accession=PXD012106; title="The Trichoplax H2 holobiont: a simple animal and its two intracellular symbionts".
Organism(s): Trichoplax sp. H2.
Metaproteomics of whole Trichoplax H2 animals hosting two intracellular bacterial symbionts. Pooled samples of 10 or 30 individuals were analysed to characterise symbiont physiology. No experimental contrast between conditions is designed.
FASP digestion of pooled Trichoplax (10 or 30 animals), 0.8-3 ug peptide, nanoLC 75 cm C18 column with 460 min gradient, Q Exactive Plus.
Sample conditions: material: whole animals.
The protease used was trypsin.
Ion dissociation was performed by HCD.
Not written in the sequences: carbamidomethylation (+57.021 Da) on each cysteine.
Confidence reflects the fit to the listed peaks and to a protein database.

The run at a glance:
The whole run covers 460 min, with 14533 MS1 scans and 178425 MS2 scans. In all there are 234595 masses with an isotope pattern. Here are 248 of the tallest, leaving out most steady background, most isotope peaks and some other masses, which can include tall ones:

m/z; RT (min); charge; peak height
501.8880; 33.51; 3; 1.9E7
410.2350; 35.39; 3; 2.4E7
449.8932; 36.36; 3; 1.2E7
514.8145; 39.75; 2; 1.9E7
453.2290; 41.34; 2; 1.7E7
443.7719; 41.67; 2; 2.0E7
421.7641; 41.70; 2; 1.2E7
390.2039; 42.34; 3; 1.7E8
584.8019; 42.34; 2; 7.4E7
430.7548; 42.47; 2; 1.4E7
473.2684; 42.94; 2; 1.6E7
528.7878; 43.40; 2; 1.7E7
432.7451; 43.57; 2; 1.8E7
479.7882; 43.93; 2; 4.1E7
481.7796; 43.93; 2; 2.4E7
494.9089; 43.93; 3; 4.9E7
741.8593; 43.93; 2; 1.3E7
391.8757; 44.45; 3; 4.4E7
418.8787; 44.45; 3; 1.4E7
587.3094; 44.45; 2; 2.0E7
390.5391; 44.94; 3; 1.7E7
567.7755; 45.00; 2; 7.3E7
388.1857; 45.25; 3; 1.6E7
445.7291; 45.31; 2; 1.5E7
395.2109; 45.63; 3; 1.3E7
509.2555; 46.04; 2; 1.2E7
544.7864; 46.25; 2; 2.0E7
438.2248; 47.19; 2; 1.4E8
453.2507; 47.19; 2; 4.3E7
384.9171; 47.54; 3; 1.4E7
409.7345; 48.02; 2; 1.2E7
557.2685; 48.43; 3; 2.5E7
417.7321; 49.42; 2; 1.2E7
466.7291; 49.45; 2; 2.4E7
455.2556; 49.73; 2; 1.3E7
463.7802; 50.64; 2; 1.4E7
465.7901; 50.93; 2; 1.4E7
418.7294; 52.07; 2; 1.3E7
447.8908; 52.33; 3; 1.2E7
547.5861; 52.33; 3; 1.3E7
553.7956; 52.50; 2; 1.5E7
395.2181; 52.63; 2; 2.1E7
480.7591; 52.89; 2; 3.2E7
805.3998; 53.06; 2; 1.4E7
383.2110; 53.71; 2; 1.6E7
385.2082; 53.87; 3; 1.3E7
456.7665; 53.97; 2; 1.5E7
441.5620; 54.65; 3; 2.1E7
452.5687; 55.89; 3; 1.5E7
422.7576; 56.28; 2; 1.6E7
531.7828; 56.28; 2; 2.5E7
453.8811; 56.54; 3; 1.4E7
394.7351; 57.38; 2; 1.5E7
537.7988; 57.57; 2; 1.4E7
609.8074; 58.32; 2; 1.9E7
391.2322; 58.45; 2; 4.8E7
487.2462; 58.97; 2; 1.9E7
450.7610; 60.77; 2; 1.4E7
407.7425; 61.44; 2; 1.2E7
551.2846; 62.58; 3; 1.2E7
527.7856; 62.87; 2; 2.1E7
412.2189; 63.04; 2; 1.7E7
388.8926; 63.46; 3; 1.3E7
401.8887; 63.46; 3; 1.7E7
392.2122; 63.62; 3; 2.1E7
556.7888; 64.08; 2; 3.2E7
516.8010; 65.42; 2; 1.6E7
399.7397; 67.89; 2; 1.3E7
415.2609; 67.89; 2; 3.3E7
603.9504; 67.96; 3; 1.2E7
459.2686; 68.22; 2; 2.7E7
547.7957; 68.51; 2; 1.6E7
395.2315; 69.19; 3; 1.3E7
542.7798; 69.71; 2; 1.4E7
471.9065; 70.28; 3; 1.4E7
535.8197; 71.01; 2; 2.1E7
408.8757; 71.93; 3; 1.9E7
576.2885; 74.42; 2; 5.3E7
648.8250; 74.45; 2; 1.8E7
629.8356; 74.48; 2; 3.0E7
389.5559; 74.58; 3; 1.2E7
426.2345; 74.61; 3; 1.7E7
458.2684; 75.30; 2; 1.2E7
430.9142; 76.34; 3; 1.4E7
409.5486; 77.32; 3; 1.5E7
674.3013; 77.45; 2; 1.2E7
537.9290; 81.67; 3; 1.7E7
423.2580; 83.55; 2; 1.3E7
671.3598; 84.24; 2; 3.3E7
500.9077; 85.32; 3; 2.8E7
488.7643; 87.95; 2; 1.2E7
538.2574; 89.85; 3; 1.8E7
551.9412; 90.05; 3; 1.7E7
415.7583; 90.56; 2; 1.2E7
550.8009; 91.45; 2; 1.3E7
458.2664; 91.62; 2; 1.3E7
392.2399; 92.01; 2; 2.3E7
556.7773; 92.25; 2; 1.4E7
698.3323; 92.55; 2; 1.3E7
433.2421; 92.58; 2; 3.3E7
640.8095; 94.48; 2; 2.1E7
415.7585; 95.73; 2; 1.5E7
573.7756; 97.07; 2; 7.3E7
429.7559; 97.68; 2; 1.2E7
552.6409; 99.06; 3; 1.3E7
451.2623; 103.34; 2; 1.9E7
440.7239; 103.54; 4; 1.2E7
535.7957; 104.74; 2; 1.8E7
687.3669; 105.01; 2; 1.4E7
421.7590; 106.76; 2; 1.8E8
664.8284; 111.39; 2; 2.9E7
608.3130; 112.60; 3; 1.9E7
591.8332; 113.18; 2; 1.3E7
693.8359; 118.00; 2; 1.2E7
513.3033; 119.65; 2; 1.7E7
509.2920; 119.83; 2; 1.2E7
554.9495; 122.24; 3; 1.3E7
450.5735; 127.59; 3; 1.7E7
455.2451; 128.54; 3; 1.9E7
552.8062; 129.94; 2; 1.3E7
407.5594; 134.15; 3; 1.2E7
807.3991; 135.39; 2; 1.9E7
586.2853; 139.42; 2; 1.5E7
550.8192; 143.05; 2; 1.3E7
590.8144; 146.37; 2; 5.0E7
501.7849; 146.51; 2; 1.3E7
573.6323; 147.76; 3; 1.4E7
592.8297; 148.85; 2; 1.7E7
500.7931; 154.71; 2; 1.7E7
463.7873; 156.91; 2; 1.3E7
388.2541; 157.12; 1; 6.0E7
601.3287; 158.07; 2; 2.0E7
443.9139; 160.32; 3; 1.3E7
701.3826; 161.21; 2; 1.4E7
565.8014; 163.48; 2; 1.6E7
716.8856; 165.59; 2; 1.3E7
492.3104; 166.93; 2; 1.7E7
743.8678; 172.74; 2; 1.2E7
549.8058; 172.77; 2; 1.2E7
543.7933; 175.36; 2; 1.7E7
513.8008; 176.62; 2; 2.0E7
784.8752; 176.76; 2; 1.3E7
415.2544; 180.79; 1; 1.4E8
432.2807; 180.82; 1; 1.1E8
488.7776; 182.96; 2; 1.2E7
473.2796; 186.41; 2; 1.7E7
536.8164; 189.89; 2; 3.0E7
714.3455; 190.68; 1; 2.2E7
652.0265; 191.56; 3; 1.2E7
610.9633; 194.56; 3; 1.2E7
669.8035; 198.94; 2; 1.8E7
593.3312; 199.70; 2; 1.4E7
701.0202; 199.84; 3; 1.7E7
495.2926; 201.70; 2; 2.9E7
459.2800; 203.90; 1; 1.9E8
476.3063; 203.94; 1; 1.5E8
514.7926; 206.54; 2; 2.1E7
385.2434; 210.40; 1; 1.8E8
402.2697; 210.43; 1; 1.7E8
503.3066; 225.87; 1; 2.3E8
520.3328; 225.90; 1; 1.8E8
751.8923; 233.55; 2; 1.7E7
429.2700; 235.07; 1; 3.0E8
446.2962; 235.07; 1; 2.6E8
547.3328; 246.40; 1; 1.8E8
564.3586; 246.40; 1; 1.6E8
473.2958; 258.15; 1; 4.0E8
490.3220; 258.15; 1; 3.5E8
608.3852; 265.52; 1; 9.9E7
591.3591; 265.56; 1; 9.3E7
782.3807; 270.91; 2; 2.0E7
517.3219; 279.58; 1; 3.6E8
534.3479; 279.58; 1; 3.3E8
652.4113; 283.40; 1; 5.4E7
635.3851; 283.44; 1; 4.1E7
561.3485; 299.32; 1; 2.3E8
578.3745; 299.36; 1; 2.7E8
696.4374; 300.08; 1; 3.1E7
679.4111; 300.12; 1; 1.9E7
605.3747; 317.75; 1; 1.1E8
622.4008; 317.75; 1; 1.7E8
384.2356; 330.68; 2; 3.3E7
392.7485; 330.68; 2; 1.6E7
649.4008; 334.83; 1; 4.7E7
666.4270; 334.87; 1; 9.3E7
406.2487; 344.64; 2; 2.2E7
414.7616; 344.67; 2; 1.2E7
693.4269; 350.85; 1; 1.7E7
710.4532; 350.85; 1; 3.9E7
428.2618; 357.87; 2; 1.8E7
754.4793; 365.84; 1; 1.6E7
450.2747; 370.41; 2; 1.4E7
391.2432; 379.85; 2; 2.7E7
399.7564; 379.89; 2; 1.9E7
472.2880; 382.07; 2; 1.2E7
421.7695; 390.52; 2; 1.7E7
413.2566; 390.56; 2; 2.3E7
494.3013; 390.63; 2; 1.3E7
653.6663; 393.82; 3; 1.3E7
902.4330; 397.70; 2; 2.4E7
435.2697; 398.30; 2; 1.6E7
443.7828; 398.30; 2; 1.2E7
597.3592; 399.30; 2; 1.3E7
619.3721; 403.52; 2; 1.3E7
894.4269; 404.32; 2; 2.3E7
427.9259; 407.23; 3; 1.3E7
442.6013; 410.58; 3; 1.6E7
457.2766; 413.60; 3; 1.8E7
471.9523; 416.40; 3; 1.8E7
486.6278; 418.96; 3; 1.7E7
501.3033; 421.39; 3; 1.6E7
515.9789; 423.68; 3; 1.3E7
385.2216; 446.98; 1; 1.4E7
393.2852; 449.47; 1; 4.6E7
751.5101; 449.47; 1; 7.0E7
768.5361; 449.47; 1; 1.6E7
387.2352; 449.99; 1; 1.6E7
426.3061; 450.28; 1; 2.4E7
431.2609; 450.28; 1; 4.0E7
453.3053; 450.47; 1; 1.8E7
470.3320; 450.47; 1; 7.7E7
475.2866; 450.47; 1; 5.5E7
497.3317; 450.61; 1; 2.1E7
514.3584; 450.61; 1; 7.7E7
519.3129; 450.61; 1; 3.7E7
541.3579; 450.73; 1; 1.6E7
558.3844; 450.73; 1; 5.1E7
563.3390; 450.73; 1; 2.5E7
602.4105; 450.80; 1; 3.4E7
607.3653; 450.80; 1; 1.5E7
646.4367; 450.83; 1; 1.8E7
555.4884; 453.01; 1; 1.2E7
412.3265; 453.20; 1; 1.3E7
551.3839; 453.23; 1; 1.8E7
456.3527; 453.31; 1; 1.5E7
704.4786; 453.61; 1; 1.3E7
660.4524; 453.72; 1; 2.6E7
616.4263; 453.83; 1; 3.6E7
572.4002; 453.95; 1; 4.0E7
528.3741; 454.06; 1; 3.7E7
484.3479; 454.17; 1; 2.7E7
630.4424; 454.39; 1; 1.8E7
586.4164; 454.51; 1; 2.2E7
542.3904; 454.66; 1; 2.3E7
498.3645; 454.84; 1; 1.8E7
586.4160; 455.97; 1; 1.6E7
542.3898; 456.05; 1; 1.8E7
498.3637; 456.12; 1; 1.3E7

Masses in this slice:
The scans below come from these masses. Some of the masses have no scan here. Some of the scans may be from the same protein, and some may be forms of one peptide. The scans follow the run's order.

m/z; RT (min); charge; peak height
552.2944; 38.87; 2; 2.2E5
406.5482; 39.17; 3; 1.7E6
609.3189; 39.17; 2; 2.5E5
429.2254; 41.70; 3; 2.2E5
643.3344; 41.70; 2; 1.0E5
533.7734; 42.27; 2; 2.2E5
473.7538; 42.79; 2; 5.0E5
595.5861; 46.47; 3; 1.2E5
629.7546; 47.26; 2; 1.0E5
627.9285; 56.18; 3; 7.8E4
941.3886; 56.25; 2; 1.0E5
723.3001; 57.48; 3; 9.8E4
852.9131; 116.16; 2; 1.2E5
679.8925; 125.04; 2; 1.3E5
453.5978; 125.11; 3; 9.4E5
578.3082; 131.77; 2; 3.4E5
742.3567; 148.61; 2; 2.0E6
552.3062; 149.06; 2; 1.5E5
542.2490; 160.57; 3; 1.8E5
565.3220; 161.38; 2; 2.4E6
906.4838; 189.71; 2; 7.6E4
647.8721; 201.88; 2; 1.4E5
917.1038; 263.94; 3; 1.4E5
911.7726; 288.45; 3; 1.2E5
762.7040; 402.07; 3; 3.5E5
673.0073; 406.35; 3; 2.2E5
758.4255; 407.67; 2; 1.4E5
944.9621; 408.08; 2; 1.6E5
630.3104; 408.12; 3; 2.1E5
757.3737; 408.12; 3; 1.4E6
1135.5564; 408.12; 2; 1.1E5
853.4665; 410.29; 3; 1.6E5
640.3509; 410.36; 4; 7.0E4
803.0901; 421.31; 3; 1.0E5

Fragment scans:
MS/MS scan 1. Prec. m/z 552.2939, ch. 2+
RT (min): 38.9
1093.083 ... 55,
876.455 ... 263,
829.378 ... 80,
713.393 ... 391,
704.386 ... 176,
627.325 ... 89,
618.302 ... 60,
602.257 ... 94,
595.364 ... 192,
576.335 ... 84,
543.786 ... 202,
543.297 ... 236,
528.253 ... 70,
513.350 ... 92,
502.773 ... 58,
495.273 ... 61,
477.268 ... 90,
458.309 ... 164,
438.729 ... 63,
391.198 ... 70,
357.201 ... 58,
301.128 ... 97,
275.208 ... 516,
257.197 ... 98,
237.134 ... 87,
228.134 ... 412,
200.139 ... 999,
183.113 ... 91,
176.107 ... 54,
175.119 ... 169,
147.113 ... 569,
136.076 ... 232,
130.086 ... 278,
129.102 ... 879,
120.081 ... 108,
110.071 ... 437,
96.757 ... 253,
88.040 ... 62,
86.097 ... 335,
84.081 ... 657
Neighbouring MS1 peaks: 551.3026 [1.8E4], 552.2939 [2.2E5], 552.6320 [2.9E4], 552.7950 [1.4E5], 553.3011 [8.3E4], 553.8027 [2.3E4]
What each peak is: y1 +K at 147.11; y2 +K at 275.21; y4 +SD at 477.27; y5 +V at 576.34; y6 +H at 713.39; y6++ at 357.20; y7 +Y at 876.46; y7++ at 438.73; y8++ +L at 495.27; b2 +NL at 228.13; b3 +Y at 391.20; b4 +H at 528.25; b5 +V at 627.33; b7 +SD at 829.38; y1-H2O at 129.10; y1-NH3 at 130.09; y2-H2O at 257.20; a2 at 200.14; prec-NH3++ at 543.79; int HV at 237.13; int YH at 301.13; immonium K-NH3 at 84.08; immonium L/I at 86.10; immonium D at 88.04; immonium H at 110.07; immonium Y at 136.08
Call: NLYHVSDKK [99%]
From: GST C-terminal domain-containing protein (TRIADDRAFT_56970, B3RX26, Trichoplax adhaerens)

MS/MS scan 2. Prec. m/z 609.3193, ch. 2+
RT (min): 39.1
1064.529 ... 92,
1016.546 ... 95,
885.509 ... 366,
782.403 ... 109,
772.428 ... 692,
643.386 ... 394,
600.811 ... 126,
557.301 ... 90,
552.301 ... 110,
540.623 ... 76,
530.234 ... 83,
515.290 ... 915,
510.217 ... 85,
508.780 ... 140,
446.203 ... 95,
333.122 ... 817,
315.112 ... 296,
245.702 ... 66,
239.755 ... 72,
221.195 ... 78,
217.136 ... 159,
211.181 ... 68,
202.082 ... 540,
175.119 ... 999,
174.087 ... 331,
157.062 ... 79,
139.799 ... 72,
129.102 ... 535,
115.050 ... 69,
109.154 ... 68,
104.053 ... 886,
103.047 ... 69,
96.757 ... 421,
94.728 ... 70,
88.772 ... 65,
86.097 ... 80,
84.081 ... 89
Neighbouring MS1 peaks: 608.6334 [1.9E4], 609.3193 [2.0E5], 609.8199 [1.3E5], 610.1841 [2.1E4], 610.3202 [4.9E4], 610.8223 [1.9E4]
What each peak is: y1 +R at 175.12; y4 +PKD at 515.29; y5 +K at 643.39; y6 +E at 772.43; y7 +L at 885.51; y8 +M at 1016.55; y8++ at 508.78; y9++ +S at 552.30; b2 +NS at 202.08; b3 +M at 333.12; b4 +L at 446.20; b3-H2O at 315.11; a2 at 174.09; prec-NH3++ at 600.81; immonium K-NH3 at 84.08; immonium L/I at 86.10; immonium M at 104.05
Call: NSMLEKPKDR [99%]
From: Angiotensin-converting enzyme (TRIADDRAFT_37492, B3RUA8, Trichoplax adhaerens)

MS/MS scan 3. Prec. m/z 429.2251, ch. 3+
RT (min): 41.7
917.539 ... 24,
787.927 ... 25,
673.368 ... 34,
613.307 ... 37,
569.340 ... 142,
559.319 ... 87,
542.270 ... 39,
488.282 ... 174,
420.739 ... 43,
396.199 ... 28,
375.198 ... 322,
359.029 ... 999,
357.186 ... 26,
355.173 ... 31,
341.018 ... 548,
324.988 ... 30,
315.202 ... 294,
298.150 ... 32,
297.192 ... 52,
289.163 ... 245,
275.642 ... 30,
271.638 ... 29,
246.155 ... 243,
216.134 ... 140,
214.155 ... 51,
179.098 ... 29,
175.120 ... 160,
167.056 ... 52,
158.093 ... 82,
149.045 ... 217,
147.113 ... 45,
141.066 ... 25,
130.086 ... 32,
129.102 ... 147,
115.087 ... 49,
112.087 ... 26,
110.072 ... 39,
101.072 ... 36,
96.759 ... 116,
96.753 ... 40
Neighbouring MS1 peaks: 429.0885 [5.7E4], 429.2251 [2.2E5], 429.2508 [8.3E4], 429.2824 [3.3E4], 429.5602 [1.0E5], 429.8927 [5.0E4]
What each peak is: y1 +R at 175.12; y2 +A at 246.16; y3 +E at 375.20; y4 +L at 488.28; y5 +A at 559.32; y6 +N at 673.37; b4 at 542.27; b4++ at 271.64; b5 +A at 613.31; y1-NH3 at 158.09; y3-H2O at 357.19; y3-H2O++ at 179.10; b3-NH3 at 396.20; b5-H2O++ at 298.15; b6-H2O++ at 355.17; a1 at 101.07; immonium R-NH3 at 112.09
Call: QRQEANALEAR [99%]
From: Uncharacterized protein (TRIADDRAFT_55968, B3RTL5, Trichoplax adhaerens)

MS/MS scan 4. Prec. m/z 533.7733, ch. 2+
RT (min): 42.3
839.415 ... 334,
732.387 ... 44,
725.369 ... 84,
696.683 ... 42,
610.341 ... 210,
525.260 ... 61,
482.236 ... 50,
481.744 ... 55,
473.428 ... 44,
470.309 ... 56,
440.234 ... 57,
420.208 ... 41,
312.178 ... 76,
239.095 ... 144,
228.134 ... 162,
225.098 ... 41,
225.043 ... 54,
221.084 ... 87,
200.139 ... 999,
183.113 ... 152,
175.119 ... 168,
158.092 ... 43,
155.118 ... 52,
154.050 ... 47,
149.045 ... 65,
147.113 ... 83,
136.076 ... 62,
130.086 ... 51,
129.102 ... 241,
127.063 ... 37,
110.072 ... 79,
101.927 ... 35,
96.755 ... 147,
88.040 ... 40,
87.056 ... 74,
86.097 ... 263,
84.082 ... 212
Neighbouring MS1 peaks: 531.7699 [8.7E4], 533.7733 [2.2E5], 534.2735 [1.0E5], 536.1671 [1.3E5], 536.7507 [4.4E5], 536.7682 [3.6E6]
What each peak is: y1 +R at 175.12; y2 +H at 312.18; y3 +Q at 440.23; y5 +GI at 610.34; y6 +D at 725.37; y7 +N at 839.42; y7++ at 420.21; b2 +NI at 228.13; y1-NH3 at 158.09; a1 at 87.06; a2 at 200.14; prec-NH3++ at 525.26; immonium L/I at 86.10; immonium D at 88.04; immonium H at 110.07
Call: NINDGIQHR [99%]
From: Uncharacterized protein (TRIADDRAFT_55968, B3RTL5, Trichoplax adhaerens)

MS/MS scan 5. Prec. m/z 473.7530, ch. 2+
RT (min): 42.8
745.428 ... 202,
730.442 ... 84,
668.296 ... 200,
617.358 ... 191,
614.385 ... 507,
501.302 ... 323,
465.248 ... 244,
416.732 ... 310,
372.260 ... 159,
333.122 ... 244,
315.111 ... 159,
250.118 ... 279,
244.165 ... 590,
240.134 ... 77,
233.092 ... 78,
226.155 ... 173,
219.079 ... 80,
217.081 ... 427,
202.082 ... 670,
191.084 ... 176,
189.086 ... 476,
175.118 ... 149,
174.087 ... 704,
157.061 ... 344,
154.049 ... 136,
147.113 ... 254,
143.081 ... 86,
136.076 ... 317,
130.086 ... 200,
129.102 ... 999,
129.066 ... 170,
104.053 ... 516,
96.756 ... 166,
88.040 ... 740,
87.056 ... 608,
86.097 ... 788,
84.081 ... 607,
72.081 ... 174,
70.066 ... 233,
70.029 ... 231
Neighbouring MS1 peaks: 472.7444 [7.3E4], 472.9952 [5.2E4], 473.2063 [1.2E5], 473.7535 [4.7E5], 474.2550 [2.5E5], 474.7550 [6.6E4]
Against scan 2, this peptide measures about 271.13 Da lighter. The peaks in common include that scan's b2 and b3. Moved by the same mass: scan 2's y4 to 244.17 (y2 here), y5 to 372.26 (y3 here), y6 to 501.30 (y4 here), y7 to 614.39 (y5 here), y8 to 745.43 (y6 here).
What each peak is: y1 +K at 147.11; y2 +P at 244.17; y3 +K at 372.26; y4 +E at 501.30; y5 +L at 614.39; y6 +M at 745.43; y7++ +S at 416.73; b2 +NS at 202.08; b3 +M at 333.12; y1-H2O at 129.10; y1-NH3 at 130.09; y2-H2O at 226.16; b3-H2O at 315.11; a1 at 87.06; a2 at 174.09; int SM-CO at 191.08; int SM at 219.08; immonium P at 70.07; immonium K-NH3 at 84.08; immonium L/I at 86.10; immonium M at 104.05
Call: NSMLEKPK [99%]
From: Angiotensin-converting enzyme (TRIADDRAFT_37492, B3RUA8, Trichoplax adhaerens)

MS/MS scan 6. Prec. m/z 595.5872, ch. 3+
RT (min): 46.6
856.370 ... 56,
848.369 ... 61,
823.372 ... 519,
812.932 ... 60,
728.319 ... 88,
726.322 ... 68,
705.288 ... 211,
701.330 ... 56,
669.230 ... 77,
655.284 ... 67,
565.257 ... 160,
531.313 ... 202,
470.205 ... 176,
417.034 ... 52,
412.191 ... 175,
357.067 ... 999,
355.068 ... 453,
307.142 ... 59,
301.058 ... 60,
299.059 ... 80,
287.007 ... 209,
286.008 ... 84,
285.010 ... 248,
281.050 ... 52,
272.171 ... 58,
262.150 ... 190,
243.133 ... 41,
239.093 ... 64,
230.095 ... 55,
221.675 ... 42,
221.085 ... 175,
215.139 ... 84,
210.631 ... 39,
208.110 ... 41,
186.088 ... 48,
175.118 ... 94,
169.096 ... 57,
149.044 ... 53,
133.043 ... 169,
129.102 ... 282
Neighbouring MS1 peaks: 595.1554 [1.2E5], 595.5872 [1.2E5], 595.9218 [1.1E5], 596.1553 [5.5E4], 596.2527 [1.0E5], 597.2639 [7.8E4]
What each peak is: y2 +CK at 307.14; y3 +Y at 470.21; y5 +GQ at 655.28; y6 +A at 726.32; y7 +P at 823.37; y7++ at 412.19; b6 at 705.29; y1-H2O at 129.10; immonium C(cam) at 133.04
Call: AKEECSPCPAGQYCK [90%]
From: Uncharacterized protein (TRIADDRAFT_55968, B3RTL5, Trichoplax adhaerens)

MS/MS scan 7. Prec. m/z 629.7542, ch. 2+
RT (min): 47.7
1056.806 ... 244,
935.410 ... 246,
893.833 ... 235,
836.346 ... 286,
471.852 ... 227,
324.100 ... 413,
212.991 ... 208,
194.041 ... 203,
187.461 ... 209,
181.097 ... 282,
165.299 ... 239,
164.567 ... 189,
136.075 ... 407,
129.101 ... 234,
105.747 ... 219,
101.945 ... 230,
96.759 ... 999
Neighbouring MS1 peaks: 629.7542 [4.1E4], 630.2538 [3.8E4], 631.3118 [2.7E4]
What each peak is: y9 at 935.41; b2 +YC at 324.10; y1-H2O at 129.10; immonium Y at 136.08
Call: YCSDGDGKDNK [60%]
From: RNA helicase (TRIADDRAFT_58600, B3S353, Trichoplax adhaerens), if the peptide is right

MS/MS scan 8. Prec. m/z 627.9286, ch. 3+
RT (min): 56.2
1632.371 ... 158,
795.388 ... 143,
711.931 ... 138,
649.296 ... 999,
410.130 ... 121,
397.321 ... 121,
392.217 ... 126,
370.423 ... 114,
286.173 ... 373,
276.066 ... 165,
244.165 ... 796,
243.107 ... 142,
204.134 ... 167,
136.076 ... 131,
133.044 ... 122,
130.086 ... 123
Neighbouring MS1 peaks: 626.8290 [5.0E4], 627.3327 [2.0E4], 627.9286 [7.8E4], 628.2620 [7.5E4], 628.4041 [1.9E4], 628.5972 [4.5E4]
What each peak is: y2 +GK at 204.13; y4 +ST at 392.22; y6 +PC at 649.30; b2 +NQ at 243.11; y1-NH3 at 130.09; immonium C(cam) at 133.04
Call: NQDGAASVSDCQPCSTGK [60%]
From: Uncharacterized protein (TRIADDRAFT_55968, B3RTL5, Trichoplax adhaerens), if the peptide is right

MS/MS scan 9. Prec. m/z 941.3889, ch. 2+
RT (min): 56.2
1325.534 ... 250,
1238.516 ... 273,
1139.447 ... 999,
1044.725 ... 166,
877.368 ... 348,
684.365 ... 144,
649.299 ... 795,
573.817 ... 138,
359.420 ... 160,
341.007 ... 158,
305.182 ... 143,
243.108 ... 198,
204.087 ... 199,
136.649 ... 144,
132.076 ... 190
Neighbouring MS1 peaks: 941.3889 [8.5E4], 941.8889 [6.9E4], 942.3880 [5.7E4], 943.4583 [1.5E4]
What each peak is: y3 +TGK at 305.18; y6 +PCS at 649.30; y10 at 1139.45; y11 +V at 1238.52; y12 +S at 1325.53; b2 +NQ at 243.11
Call: NQDGAASVSDCQPCSTGK [90%]
From: Uncharacterized protein (TRIADDRAFT_55968, B3RTL5, Trichoplax adhaerens)

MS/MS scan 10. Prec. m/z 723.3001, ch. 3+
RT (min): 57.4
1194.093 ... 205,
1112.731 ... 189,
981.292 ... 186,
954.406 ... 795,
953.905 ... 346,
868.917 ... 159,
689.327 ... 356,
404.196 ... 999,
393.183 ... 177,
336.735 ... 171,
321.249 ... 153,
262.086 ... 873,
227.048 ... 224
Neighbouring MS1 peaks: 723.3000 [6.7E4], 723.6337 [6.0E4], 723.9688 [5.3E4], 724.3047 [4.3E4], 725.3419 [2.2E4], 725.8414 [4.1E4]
What each peak is: y3 +PCK at 404.20; y6 +SPT at 689.33; y17++ at 953.91; b2 +TC at 262.09
Call: TCPTGHYCTQGTDSPTPCK [60%]
From: Uncharacterized protein (TRIADDRAFT_55968, B3RTL5, Trichoplax adhaerens), if the peptide is right

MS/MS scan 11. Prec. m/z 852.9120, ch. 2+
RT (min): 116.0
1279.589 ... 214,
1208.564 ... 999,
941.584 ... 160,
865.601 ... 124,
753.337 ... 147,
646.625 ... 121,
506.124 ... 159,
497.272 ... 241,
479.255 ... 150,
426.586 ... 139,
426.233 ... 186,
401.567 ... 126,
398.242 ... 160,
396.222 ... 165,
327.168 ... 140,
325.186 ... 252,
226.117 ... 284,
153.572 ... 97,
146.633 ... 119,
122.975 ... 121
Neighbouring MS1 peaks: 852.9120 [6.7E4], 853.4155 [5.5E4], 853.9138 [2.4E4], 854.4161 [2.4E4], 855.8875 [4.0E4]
What each peak is: y11 at 1208.56; y12 +A at 1279.59; b3 +TPQ at 327.17; b4 +V at 426.23; b5 +A at 497.27; b5-H2O at 479.26; a4 at 398.24; int PQ at 226.12; int PQV at 325.19; int PQVA at 396.22
Call: TPQVAPAATDAESYQR [60%]
From: Uncharacterized protein (TRIADDRAFT_55968, B3RTL5, Trichoplax adhaerens), if the peptide is right

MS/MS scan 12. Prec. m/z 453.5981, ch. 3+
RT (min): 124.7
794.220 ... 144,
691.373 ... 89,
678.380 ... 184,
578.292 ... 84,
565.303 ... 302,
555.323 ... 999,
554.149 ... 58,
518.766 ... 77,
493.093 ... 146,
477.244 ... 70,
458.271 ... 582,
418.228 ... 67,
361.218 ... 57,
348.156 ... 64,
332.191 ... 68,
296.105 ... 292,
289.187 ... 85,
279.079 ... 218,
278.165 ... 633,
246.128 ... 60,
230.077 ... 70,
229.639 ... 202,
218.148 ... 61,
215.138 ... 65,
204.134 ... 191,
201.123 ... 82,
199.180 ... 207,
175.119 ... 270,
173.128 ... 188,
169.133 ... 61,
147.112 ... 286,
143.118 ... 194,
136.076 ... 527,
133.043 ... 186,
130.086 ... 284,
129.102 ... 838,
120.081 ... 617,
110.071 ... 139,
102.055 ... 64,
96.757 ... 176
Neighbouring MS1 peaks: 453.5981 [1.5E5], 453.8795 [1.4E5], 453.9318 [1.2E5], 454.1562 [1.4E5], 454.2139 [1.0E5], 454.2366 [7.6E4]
What each peak is: y1 +R at 175.12; y3 +VS at 361.22; y4 +P at 458.27; y4++ at 229.64; y5 +P at 555.32; y5++ at 278.17; b5 at 578.29; b6 +I at 691.37; int KYQG at 477.24; immonium Y at 136.08
Call: TKYQGIIPPVSR [99%]
From: Angiotensin-converting enzyme (TRIADDRAFT_37492, B3RUA8, Trichoplax adhaerens)

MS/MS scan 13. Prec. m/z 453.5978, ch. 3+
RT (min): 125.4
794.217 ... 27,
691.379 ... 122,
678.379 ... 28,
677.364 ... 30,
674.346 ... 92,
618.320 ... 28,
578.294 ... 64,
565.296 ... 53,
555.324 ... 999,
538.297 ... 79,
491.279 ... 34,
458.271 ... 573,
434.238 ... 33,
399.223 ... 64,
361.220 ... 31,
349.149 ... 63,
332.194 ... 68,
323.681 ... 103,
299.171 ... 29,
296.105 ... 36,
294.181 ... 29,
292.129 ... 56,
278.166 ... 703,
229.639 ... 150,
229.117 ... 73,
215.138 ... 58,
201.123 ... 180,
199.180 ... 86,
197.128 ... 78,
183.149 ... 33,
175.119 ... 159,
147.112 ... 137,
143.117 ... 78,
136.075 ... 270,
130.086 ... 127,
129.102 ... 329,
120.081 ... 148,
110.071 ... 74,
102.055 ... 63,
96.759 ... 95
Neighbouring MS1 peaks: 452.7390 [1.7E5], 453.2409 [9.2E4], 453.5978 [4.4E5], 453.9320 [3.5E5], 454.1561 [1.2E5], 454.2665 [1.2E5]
The same precursor as scan 12. Recurring here: that scan's b5, b6, y1, y3, y4, y4++, y5 and y5++.
What each peak is: y1 +R at 175.12; y3 +VS at 361.22; y4 +P at 458.27; y4++ at 229.64; y5 +P at 555.32; y5++ at 278.17; b5 at 578.29; b6 +I at 691.38; y5-NH3 at 538.30; b6-NH3 at 674.35; int PV at 197.13; int YQ at 292.13; int PPV at 294.18; int QGI at 299.17; int YQG at 349.15; immonium Y at 136.08
Call: TKYQGIIPPVSR [99%]
From: Angiotensin-converting enzyme (TRIADDRAFT_37492, B3RUA8, Trichoplax adhaerens)

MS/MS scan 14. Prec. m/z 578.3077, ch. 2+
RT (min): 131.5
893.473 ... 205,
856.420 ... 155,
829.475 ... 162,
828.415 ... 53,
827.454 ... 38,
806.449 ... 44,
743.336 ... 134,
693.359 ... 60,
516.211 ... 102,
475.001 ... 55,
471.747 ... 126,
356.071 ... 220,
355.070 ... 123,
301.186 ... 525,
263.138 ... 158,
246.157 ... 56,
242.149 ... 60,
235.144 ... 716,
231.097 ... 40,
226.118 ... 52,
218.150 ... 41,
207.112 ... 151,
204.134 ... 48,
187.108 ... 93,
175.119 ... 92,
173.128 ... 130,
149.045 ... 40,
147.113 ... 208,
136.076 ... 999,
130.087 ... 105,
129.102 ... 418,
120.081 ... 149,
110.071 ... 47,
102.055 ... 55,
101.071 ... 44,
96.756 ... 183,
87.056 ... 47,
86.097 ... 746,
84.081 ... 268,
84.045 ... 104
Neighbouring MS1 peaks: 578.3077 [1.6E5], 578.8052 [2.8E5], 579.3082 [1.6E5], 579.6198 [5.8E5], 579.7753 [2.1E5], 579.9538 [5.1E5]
What each peak is: y1 +K at 147.11; y2 +A at 218.15; y6 at 693.36; y7 +L at 806.45; y8 +S at 893.47; b2 +YV at 263.14; y1-H2O at 129.10; y1-NH3 at 130.09; y8-CH4SO at 829.48; a2 at 235.14; int VS at 187.11; immonium K-NH3 at 84.08; immonium L/I at 86.10; immonium N at 87.06; immonium Y at 136.08
Call: YVSLM[Oxidation]NTLAK [99%]
From: Angiotensin-converting enzyme (TRIADDRAFT_37492, B3RUA8, Trichoplax adhaerens)

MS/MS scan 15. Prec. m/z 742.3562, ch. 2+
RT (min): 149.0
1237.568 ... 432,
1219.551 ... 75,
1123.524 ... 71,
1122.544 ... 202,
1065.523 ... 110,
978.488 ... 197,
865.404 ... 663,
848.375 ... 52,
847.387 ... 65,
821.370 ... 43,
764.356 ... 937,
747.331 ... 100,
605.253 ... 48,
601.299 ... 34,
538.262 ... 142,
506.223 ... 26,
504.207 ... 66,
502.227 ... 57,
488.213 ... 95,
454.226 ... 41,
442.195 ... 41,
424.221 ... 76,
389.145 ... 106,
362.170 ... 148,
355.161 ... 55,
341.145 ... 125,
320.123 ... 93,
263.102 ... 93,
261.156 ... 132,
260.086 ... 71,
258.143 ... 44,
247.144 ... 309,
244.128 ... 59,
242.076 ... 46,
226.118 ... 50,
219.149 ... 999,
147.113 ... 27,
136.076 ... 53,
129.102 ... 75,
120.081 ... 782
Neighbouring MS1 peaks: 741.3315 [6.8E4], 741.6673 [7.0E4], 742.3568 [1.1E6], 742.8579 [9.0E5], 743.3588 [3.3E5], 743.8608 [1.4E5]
What each peak is: y1 +K at 147.11; y2 +N at 261.16; y3 +Y at 424.22; y4 +N at 538.26; y6 +PE at 764.36; y7 +T at 865.40; y8 +I at 978.49; y9 +S at 1065.52; y10 +G at 1122.54; y11 +D at 1237.57; b2 +VF at 247.14; b3 +D at 362.17; b5 +GS at 506.22; y1-H2O at 129.10; y2-NH3 at 244.13; y6-NH3 at 747.33; y7-H2O at 847.39; y7-NH3 at 848.38; y11-H2O at 1219.55; b5-H2O at 488.21; b6-H2O at 601.30; a2 at 219.15; int DGS-H2O at 242.08; int GSI at 258.14; int DGS at 260.09; int FD at 263.10; int FDG at 320.12; int PEN at 341.15; int TPEN at 442.20; int PENY at 504.21; immonium F at 120.08; immonium Y at 136.08
Call: VFDGSITPENYNK [99%]
From: Angiotensin-converting enzyme (TRIADDRAFT_37492, B3RUA8, Trichoplax adhaerens)

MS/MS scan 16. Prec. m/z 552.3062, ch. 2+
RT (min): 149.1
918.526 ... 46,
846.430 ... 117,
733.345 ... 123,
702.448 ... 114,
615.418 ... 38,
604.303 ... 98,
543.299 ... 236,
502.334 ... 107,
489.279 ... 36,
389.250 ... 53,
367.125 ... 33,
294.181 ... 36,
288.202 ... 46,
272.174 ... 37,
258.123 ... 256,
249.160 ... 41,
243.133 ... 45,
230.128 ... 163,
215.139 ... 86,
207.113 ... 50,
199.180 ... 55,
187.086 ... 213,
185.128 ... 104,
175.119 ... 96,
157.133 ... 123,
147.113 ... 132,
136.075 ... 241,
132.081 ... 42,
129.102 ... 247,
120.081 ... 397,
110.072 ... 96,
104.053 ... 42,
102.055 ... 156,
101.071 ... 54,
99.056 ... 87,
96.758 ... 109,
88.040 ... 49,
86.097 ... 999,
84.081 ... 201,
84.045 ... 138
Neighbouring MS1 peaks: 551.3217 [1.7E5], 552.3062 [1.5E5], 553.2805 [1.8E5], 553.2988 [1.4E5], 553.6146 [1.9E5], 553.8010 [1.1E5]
What each peak is: y1 +R at 175.12; y2 +L at 288.20; y3 +T at 389.25; y4 +L at 502.33; y5 +I at 615.42; y6 +S at 702.45; y8 +SE at 918.53; a1 at 101.07; prec-H2O++ at 543.30; immonium E-H2O at 84.05; immonium L/I at 86.10; immonium E at 102.06
Call: QGSESILTLR [99%]
From: Uncharacterized protein (TRIADDRAFT_55944, B3RTJ2, Trichoplax adhaerens)

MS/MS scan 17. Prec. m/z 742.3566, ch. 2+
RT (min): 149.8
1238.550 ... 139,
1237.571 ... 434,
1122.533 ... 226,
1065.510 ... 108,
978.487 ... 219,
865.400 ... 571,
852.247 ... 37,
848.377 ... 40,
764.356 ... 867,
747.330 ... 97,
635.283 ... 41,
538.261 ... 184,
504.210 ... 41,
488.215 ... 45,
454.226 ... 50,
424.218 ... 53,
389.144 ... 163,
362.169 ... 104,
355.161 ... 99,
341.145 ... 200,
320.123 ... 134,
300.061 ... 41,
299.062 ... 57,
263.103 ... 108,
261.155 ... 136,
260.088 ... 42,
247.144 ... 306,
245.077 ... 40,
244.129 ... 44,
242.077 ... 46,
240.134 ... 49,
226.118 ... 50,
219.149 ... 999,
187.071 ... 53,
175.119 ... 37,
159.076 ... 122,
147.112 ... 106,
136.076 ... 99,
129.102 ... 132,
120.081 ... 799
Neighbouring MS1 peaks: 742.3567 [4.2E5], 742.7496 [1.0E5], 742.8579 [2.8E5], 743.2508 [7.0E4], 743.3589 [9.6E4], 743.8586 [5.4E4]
The same precursor as scan 15. The peaks in common include that scan's y3, y4, y6, y7, y8, y9, y10 and y11.
What each peak is: y1 +K at 147.11; y2 +N at 261.16; y3 +Y at 424.22; y4 +N at 538.26; y6 +PE at 764.36; y7 +T at 865.40; y8 +I at 978.49; y9 +S at 1065.51; y10 +G at 1122.53; y11 +D at 1237.57; b2 +VF at 247.14; b3 +D at 362.17; y1-H2O at 129.10; y2-NH3 at 244.13; y6-NH3 at 747.33; y7-NH3 at 848.38; b5-H2O at 488.22; a2 at 219.15; int DGS-H2O at 242.08; int DGS at 260.09; int FD at 263.10; int FDG at 320.12; int PEN at 341.15; int PENY at 504.21; immonium F at 120.08; immonium Y at 136.08
Call: VFDGSITPENYNK [99%]
From: Angiotensin-converting enzyme (TRIADDRAFT_37492, B3RUA8, Trichoplax adhaerens)

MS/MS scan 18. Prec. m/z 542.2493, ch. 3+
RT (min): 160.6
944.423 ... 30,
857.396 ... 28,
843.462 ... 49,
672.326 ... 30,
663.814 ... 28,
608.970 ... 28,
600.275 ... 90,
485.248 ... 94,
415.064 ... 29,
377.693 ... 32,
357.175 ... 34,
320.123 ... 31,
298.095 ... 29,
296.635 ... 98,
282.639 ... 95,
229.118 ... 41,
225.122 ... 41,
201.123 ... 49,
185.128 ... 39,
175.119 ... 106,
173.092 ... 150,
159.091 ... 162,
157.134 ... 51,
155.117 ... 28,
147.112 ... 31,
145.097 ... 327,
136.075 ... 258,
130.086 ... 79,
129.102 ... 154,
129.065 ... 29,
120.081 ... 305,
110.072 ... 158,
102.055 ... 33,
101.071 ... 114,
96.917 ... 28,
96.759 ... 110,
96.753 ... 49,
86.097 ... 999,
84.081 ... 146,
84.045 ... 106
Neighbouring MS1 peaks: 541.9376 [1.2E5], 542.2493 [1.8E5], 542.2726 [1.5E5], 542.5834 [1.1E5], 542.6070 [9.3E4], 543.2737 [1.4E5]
What each peak is: y1 +R at 175.12; y3 +FY at 485.25; y4 +D at 600.28; y6 +AW at 857.40; y7 +S at 944.42; b5-H2O++ at 296.64; a1 at 101.07; int AI-CO at 157.13; int AI at 185.13; int CH at 298.10; immonium Q-NH3 at 84.05; immonium L/I at 86.10; immonium H at 110.07; immonium F at 120.08; immonium Y at 136.08; immonium W at 159.09
Call: QAICHASAWDFYR [90%]
From: Angiotensin-converting enzyme (TRIADDRAFT_37492, B3RUA8, Trichoplax adhaerens)

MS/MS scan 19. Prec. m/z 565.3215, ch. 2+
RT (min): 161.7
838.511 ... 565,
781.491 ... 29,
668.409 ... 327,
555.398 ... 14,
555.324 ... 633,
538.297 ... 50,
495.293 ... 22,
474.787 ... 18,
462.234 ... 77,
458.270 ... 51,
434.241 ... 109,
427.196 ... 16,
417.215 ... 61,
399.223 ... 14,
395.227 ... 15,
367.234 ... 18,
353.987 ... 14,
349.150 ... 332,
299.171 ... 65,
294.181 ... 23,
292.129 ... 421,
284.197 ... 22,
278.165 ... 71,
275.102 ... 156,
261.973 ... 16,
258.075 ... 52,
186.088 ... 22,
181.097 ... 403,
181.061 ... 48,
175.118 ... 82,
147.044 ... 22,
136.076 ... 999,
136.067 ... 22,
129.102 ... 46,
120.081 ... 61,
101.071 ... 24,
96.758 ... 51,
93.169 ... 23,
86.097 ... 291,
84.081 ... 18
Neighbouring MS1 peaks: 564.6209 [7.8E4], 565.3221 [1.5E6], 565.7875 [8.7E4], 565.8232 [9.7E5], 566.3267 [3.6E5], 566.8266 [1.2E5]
Relative to scan 13, this peptide measures about 229.14 Da lighter. Recurring here: that scan's y1, y4, y5 and y5++. Shifted by that mass: scan 13's b5 to 349.15 (b3 here), b6 to 462.23 (b4 here).
What each peak is: y1 +R at 175.12; y4 +PVS at 458.27; y5 +P at 555.32; y5++ at 278.17; y6 +I at 668.41; y7 +I at 781.49; y8 +G at 838.51; b2 +YQ at 292.13; b3 +G at 349.15; b4 +I at 462.23; y5-NH3 at 538.30; y9-H2O++ at 474.79; b2-NH3 at 275.10; a4 at 434.24; int QG at 186.09; int GII at 284.20; int PPV at 294.18; int QGI at 299.17; immonium L/I at 86.10; immonium Q at 101.07; immonium Y at 136.08
Call: YQGIIPPVSR [99%]
From: Angiotensin-converting enzyme (TRIADDRAFT_37492, B3RUA8, Trichoplax adhaerens)

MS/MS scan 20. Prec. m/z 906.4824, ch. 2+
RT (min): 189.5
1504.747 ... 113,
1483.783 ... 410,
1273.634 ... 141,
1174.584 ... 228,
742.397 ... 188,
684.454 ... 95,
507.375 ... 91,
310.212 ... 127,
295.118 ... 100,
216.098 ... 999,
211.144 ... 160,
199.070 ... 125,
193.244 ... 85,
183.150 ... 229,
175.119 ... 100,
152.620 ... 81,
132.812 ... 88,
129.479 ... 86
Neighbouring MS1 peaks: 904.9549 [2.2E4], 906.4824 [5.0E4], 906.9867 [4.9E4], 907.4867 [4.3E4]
What each peak is: y1 +R at 175.12; y11 at 1174.58; y14 +PIV at 1483.78; y14++ at 742.40; b2 +SQ at 216.10; b2-NH3 at 199.07; int IP-CO at 183.15; int IP at 211.14; int PIV at 310.21
Call: SQIPIVSGANSNVQIER [90%]
From: Uncharacterized protein (TRIADDRAFT_55944, B3RTJ2, Trichoplax adhaerens)

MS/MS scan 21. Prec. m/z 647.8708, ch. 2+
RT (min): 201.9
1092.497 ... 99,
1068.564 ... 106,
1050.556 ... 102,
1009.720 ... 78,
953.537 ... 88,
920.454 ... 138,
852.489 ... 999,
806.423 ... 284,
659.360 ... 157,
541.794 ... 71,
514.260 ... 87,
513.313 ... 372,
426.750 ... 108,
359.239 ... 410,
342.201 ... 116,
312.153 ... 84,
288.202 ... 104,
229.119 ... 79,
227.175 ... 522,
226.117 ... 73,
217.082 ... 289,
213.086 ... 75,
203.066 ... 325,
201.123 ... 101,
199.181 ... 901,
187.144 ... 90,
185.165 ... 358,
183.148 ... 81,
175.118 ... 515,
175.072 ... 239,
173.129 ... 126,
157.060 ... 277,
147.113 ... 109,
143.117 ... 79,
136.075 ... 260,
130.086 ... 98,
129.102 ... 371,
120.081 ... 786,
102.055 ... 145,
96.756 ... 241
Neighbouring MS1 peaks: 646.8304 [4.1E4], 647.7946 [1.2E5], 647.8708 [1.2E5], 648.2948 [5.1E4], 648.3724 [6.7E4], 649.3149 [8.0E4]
What each peak is: y1 +R at 175.12; y4 +PIQ at 513.31; y7 +PIE at 852.49; y7++ at 426.75; y8 +T at 953.54; y9 +D at 1068.56; b2 +LL at 227.18; b3 +D at 342.20; y9-H2O at 1050.56; a2 at 199.18; int LD-CO at 201.12; int DT at 217.08; int LD at 229.12; immonium E at 102.06
Call: LLDTPIEPIQR [99%]
From: RNA helicase (TRIADDRAFT_58600, B3S353, Trichoplax adhaerens)

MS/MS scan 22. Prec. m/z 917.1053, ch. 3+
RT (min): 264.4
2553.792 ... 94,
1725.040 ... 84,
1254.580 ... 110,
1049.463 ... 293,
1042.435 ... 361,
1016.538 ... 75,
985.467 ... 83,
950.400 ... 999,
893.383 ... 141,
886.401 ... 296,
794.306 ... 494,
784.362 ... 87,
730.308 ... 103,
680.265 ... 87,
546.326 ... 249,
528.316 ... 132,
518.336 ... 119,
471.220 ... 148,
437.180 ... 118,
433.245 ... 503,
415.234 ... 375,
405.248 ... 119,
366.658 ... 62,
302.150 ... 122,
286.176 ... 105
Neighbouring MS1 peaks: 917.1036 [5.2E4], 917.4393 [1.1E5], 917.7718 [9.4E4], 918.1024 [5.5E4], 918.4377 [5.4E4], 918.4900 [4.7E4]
What each peak is: y3 +M[Oxidation]DR at 437.18; y5 +NE at 680.27; y6 +N at 794.31; y7 +V at 893.38; y8 +G at 950.40; y9 +V at 1049.46; b3 +IAT at 286.18; b4 +F at 433.25; b5 +I at 546.33; b11 at 1016.54; y6-CH4SO at 730.31; y8-CH4SO at 886.40; y9-CH4SO at 985.47; b4-H2O at 415.23; b5-H2O at 528.32; a4 at 405.25; a5 at 518.34; int PASAGS at 471.22
Call: IATFIPASAGSPESEELVGVNNEM[Oxidation]DR [90%]
From: Angiotensin-converting enzyme (TRIADDRAFT_37492, B3RUA8, Trichoplax adhaerens)

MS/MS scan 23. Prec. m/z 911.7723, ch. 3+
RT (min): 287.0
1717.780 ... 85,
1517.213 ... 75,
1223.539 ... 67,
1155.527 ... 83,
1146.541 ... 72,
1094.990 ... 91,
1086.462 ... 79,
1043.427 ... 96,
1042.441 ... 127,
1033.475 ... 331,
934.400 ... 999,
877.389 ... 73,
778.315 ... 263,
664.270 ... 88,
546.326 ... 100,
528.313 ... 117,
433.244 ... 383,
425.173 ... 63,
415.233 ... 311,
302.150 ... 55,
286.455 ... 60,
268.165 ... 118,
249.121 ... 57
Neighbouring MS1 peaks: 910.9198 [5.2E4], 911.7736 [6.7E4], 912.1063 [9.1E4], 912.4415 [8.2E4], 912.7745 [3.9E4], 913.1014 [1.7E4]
Compared with scan 22, this peptide measures about 16.00 Da lighter. Recurring here: that scan's b4 and b5. Shifted by that mass: scan 22's y5 to 664.27, y6 to 778.32, y7 to 877.39, y8 to 934.40, y9 to 1033.48.
What each peak is: y5 at 664.27; y6 +N at 778.32; y7 +V at 877.39; y8 +G at 934.40; y9 +V at 1033.48; y10 +L at 1146.54; y15 at 1717.78; b4 at 433.24; b5 +I at 546.33; b3-H2O at 268.17; b4-H2O at 415.23; b5-H2O at 528.31; int TF at 249.12
Call: IATFIPASAGSPESEELVGVNNEMDR [90%]
From: Angiotensin-converting enzyme (TRIADDRAFT_37492, B3RUA8, Trichoplax adhaerens)

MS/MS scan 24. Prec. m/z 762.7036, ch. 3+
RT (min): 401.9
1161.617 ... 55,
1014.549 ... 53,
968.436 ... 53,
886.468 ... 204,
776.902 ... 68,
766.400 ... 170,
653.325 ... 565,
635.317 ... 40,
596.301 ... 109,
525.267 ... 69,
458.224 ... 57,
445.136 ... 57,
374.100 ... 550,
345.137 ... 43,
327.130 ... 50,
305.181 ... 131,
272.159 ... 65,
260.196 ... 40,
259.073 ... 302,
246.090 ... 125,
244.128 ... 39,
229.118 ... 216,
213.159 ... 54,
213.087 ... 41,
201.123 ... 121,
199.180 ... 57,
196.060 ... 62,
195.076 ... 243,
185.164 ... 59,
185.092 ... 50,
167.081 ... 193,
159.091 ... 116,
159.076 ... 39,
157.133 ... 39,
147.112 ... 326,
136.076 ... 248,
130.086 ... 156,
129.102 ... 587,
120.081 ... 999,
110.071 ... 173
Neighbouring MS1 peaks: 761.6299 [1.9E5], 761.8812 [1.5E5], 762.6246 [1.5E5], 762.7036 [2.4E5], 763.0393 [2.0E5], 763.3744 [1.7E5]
What each peak is: y1 +K at 147.11; y2 +L at 260.20; y7 at 886.47; y8 +K at 1014.55; y9 +F at 1161.62; y12++ +VEY at 776.90; y1-H2O at 129.10; y1-NH3 at 130.09; b2-CH4SO at 213.09; b2-H2O at 259.07; b3-H2O at 374.10; b4-H2O at 445.14; int AS at 159.08; int IV-CO at 185.16; int VE-CO at 201.12; int IV at 213.16; int VE at 229.12; int SAI at 272.16; int DASA at 345.14; immonium F at 120.08; immonium Y at 136.08; immonium W at 159.09
Call: EM[Oxidation]DASAIVEYFKPLDDWLK [90%]
From: Angiotensin-converting enzyme (TRIADDRAFT_37492, B3RUA8, Trichoplax adhaerens)

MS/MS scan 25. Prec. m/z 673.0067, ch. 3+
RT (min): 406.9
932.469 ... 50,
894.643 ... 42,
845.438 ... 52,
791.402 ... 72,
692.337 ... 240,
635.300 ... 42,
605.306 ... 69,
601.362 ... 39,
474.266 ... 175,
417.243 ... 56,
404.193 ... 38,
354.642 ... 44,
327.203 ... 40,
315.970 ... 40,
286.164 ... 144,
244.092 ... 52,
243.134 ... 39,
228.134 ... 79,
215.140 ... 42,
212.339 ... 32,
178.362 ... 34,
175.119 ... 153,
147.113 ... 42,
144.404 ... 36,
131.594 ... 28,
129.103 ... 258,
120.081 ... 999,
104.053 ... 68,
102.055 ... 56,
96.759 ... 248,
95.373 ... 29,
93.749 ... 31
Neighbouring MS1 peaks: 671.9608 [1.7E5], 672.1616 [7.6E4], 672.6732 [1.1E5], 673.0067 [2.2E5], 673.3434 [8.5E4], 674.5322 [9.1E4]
What each peak is: y1 +R at 175.12; y3 +LE at 417.24; y4 +G at 474.27; y5 +M at 605.31; y6 +S at 692.34; y7 +V at 791.40; b8 at 932.47; int LE-CO at 215.14; int LE at 243.13; immonium E at 102.06; immonium M at 104.05; immonium F at 120.08
Call: KIFEVADEFFVSMGLER [90%]
From: Angiotensin-converting enzyme (TRIADDRAFT_37492, B3RUA8, Trichoplax adhaerens)

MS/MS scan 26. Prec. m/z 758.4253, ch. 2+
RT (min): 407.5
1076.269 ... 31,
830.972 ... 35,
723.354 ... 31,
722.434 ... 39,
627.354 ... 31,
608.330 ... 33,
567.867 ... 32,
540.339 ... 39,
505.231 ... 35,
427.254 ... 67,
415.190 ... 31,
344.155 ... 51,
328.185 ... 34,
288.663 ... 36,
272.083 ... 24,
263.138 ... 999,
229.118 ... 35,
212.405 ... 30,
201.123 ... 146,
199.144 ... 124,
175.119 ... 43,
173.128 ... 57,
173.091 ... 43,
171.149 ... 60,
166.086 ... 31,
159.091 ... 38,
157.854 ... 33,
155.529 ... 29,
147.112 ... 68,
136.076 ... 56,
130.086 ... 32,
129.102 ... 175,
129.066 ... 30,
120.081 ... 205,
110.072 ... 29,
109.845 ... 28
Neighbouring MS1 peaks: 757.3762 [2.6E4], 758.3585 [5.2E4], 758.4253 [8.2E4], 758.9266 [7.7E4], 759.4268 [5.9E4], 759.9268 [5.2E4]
What each peak is: none made
Call: no peptide assigned

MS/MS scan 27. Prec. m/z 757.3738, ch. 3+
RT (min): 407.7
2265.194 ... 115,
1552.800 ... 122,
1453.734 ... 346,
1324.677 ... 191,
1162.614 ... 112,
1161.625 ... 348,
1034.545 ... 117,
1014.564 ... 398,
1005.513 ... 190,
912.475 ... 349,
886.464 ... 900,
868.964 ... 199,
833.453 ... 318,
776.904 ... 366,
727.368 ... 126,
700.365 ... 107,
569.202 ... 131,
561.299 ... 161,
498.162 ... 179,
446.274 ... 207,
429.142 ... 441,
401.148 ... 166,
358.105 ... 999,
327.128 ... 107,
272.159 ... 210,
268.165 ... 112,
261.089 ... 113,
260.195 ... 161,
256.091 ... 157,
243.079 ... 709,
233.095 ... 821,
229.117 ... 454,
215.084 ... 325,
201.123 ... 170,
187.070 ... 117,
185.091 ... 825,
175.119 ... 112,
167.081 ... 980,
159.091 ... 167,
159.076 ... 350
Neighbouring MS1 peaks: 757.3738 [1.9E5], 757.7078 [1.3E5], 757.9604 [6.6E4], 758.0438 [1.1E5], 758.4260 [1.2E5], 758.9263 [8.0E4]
Against scan 24, this peptide measures about 15.99 Da lighter. The peaks in common include that scan's y2, y7, y8, y9 and y12++.
What each peak is: y2 +LK at 260.20; y3 +W at 446.27; y4 +D at 561.30; y7 +PLD at 886.46; y8 +K at 1014.56; y9 +F at 1161.63; y10 +Y at 1324.68; y11 +E at 1453.73; y11++ at 727.37; y12 +V at 1552.80; y12++ at 776.90; y13++ +I at 833.45; y14++ +A at 868.96; y15++ +S at 912.48; y17++ +DA at 1005.51; b2 +EM at 261.09; b2-H2O at 243.08; b3-H2O at 358.11; b4-H2O at 429.14; a2 at 233.10; int AS at 159.08; int DA at 187.07; int VE-CO at 201.12; int VE at 229.12; int SAI at 272.16; immonium W at 159.09
Call: EMDASAIVEYFKPLDDWLK [99%]
From: Angiotensin-converting enzyme (TRIADDRAFT_37492, B3RUA8, Trichoplax adhaerens)

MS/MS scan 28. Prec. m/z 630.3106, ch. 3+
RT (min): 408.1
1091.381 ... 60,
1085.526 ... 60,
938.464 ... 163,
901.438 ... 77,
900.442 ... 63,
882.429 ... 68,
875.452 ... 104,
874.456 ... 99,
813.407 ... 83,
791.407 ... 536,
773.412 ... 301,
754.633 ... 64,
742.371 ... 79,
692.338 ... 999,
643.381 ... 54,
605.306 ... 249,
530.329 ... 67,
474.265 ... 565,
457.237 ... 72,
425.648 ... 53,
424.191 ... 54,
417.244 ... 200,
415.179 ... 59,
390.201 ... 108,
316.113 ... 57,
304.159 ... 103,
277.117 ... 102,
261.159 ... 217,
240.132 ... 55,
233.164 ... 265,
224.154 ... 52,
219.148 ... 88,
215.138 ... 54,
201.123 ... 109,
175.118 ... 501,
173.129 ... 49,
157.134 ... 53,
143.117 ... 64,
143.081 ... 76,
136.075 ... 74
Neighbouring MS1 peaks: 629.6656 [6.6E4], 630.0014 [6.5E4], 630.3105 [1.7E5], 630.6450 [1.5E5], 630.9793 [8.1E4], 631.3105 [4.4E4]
Against scan 25, this peptide measures about 128.09 Da lighter. The peaks in common include that scan's y1, y3, y4, y5, y6 and y7.
What each peak is: y1 +R at 175.12; y2 +E at 304.16; y3 +L at 417.24; y4 +G at 474.27; y5 +M at 605.31; y6 +S at 692.34; y7 +V at 791.41; y8 +F at 938.46; b2 +IF at 261.16; b3 +E at 390.20; y4-NH3 at 457.24; a2 at 233.16; int FE at 277.12; int ADE at 316.11; int EVAD at 415.18
Call: IFEVADEFFVSMGLER [99%]
From: Angiotensin-converting enzyme (TRIADDRAFT_37492, B3RUA8, Trichoplax adhaerens)
Probable second peptide in the scan: DLRDEIASLTNELLER (3+, m/z 629.67): y4 at 530.33; b6 at 742.37; y6 at 773.41; b7 at 813.41; y7 at 874.46; b8 at 900.44

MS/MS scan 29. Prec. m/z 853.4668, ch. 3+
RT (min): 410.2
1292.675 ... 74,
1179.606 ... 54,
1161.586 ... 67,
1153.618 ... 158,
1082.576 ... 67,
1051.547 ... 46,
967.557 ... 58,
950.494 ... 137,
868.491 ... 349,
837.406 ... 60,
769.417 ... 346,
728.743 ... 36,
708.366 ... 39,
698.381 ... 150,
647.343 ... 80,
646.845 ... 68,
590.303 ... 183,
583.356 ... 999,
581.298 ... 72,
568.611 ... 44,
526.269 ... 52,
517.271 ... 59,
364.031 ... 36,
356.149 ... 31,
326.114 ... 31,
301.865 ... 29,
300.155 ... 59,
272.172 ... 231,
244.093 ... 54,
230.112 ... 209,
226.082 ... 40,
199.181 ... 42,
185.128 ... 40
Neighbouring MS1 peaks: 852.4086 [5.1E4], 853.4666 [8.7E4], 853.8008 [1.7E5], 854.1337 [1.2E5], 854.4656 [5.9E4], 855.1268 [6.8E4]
What each peak is: y2 +PR at 272.17; y5 +PTL at 583.36; y6 +D at 698.38; y7 +A at 769.42; y8 +V at 868.49; y9 +V at 967.56; y10 +D at 1082.58; y11 +A at 1153.62; b6 at 708.37; b7 +E at 837.41; b8 +L at 950.49; b9 +T at 1051.55; b9++ at 526.27; b10 +Q at 1179.61; b10++ at 590.30; b11 +I at 1292.68; b11++ at 646.85; b9-H2O++ at 517.27; b10-H2O at 1161.59; b10-H2O++ at 581.30; int IA at 185.13; int NE-H2O at 226.08; int TQ at 230.11; int NE at 244.09; int IAD at 300.16; b11++ isotope at 647.34
Call: ITHEINELTQIIADVVADPTLPR [99%]
From: DNA-directed RNA polymerase subunit (TRIADDRAFT_19600, B3RJJ7, Trichoplax adhaerens)

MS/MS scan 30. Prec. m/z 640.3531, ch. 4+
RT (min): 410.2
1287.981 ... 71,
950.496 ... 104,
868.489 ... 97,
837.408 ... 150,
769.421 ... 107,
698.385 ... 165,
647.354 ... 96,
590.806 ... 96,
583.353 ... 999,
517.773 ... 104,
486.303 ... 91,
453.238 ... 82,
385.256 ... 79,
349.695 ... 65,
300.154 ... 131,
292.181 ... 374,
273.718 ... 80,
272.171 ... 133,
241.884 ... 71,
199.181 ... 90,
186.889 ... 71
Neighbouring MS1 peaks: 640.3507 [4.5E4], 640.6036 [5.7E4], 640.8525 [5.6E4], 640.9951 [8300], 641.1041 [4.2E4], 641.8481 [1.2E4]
The same neutral mass as scan 29, at another charge and at about the same time. The peaks in common include that scan's b7, b8, y2, y5, y6, y7 and y8.
What each peak is: y2 +PR at 272.17; y3 +L at 385.26; y4 +T at 486.30; y5 +P at 583.35; y5++ at 292.18; y6 +D at 698.39; y6++ at 349.70; y7 +A at 769.42; y8 +V at 868.49; b7 at 837.41; b8 +L at 950.50; int IAD at 300.15
Call: ITHEINELTQIIADVVADPTLPR [90%]
From: DNA-directed RNA polymerase subunit (TRIADDRAFT_19600, B3RJJ7, Trichoplax adhaerens)

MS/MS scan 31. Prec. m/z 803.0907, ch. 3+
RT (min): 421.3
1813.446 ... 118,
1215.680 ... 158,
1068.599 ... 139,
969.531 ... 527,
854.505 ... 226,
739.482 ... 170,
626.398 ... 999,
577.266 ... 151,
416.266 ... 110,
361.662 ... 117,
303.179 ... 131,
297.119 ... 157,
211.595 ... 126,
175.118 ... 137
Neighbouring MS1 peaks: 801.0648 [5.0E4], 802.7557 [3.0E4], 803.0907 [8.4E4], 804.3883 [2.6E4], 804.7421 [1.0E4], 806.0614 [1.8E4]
What each peak is: y1 +R at 175.12; y2 +Q at 303.18; y3 +I at 416.27; y5 +PI at 626.40; y6 +L at 739.48; y7 +D at 854.51; y8 +D at 969.53; y9 +V at 1068.60; y10 +F at 1215.68; b5 at 577.27
Call: SDFNIGEITTLFVDDLPIIQR as its M+1 isotope [99%]
From: RNA helicase (TRIADDRAFT_58600, B3S353, Trichoplax adhaerens)

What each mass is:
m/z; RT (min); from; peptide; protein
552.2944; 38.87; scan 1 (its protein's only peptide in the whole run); NLYHVSDKK; GST C-terminal domain-containing protein (B3RX26) (rests on one peptide)
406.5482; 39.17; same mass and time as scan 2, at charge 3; NSMLEKPKDR; Angiotensin-converting enzyme (B3RUA8)
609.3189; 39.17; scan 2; NSMLEKPKDR; Angiotensin-converting enzyme (B3RUA8)
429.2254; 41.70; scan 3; QRQEANALEAR; Uncharacterized protein (B3RTL5)
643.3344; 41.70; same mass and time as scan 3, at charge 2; QRQEANALEAR; Uncharacterized protein (B3RTL5)
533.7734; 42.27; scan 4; NINDGIQHR; Uncharacterized protein (B3RTL5)
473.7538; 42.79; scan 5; NSMLEKPK; Angiotensin-converting enzyme (B3RUA8)
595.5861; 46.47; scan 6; AKEECSPCPAGQYCK; Uncharacterized protein (B3RTL5)
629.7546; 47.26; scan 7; YCSDGDGKDNK (uncertain); RNA helicase (B3S353), if the peptide is right
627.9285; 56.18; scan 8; NQDGAASVSDCQPCSTGK (uncertain); Uncharacterized protein (B3RTL5), if the peptide is right
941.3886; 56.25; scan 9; NQDGAASVSDCQPCSTGK; Uncharacterized protein (B3RTL5)
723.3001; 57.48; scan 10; TCPTGHYCTQGTDSPTPCK (uncertain); Uncharacterized protein (B3RTL5), if the peptide is right
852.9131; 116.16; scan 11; TPQVAPAATDAESYQR (uncertain); Uncharacterized protein (B3RTL5), if the peptide is right
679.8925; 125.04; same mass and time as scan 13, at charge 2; TKYQGIIPPVSR; Angiotensin-converting enzyme (B3RUA8)
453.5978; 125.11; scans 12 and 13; TKYQGIIPPVSR; Angiotensin-converting enzyme (B3RUA8)
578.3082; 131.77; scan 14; YVSLM[Oxidation]NTLAK; Angiotensin-converting enzyme (B3RUA8)
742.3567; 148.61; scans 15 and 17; VFDGSITPENYNK; Angiotensin-converting enzyme (B3RUA8)
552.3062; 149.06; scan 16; QGSESILTLR; Uncharacterized protein (B3RTJ2)
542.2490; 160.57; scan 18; QAICHASAWDFYR; Angiotensin-converting enzyme (B3RUA8)
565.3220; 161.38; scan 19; YQGIIPPVSR; Angiotensin-converting enzyme (B3RUA8)
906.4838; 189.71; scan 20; SQIPIVSGANSNVQIER; Uncharacterized protein (B3RTJ2)
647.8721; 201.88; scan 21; LLDTPIEPIQR; RNA helicase (B3S353)
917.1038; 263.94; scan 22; IATFIPASAGSPESEELVGVNNEM[Oxidation]DR; Angiotensin-converting enzyme (B3RUA8)
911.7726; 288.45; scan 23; IATFIPASAGSPESEELVGVNNEMDR; Angiotensin-converting enzyme (B3RUA8)
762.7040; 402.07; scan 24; EM[Oxidation]DASAIVEYFKPLDDWLK; Angiotensin-converting enzyme (B3RUA8)
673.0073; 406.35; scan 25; KIFEVADEFFVSMGLER; Angiotensin-converting enzyme (B3RUA8)
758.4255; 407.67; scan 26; unknown; -
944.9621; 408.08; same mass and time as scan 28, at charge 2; IFEVADEFFVSMGLER; Angiotensin-converting enzyme (B3RUA8)
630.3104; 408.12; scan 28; IFEVADEFFVSMGLER; Angiotensin-converting enzyme (B3RUA8)
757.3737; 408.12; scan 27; EMDASAIVEYFKPLDDWLK; Angiotensin-converting enzyme (B3RUA8)
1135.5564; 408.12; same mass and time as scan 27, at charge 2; EMDASAIVEYFKPLDDWLK; Angiotensin-converting enzyme (B3RUA8)
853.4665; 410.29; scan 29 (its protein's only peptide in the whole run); ITHEINELTQIIADVVADPTLPR; DNA-directed RNA polymerase subunit (B3RJJ7) (rests on one peptide)
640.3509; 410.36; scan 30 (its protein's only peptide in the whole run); ITHEINELTQIIADVVADPTLPR; DNA-directed RNA polymerase subunit (B3RJJ7) (rests on one peptide)
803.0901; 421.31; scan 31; SDFNIGEITTLFVDDLPIIQR as its M+1 isotope; RNA helicase (B3S353)

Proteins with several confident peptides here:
- Scans 2, 5, 12, 13, 14, 15, 17, 18, 19, 22, 23, 24, 25, 27 and 28: 11 peptides of Angiotensin-converting enzyme (TRIADDRAFT_37492, B3RUA8, Trichoplax adhaerens). These scans cover residues 592-617, 672-681, 788-804, 812-834, 943-955, 962-973 and 1058-1076 of its 1127 residues.
- Scans 3, 4, 6 and 9: 4 peptides of Uncharacterized protein (TRIADDRAFT_55968, B3RTL5, Trichoplax adhaerens). These scans cover residues 4970-4984, 5094-5111, 6501-6509 and 6557-6567 of its 7710 residues. Scans 8, 10 and 11 may belong here too.
- Scans 16 and 20: 2 peptides of Uncharacterized protein (TRIADDRAFT_55944, B3RTJ2, Trichoplax adhaerens). These scans cover residues 238-264 of its 963 residues.
- Scans 21 and 31: 2 peptides of RNA helicase (TRIADDRAFT_58600, B3S353, Trichoplax adhaerens). These scans cover residues 443-474 of its 681 residues. Scan 7 may belong here too.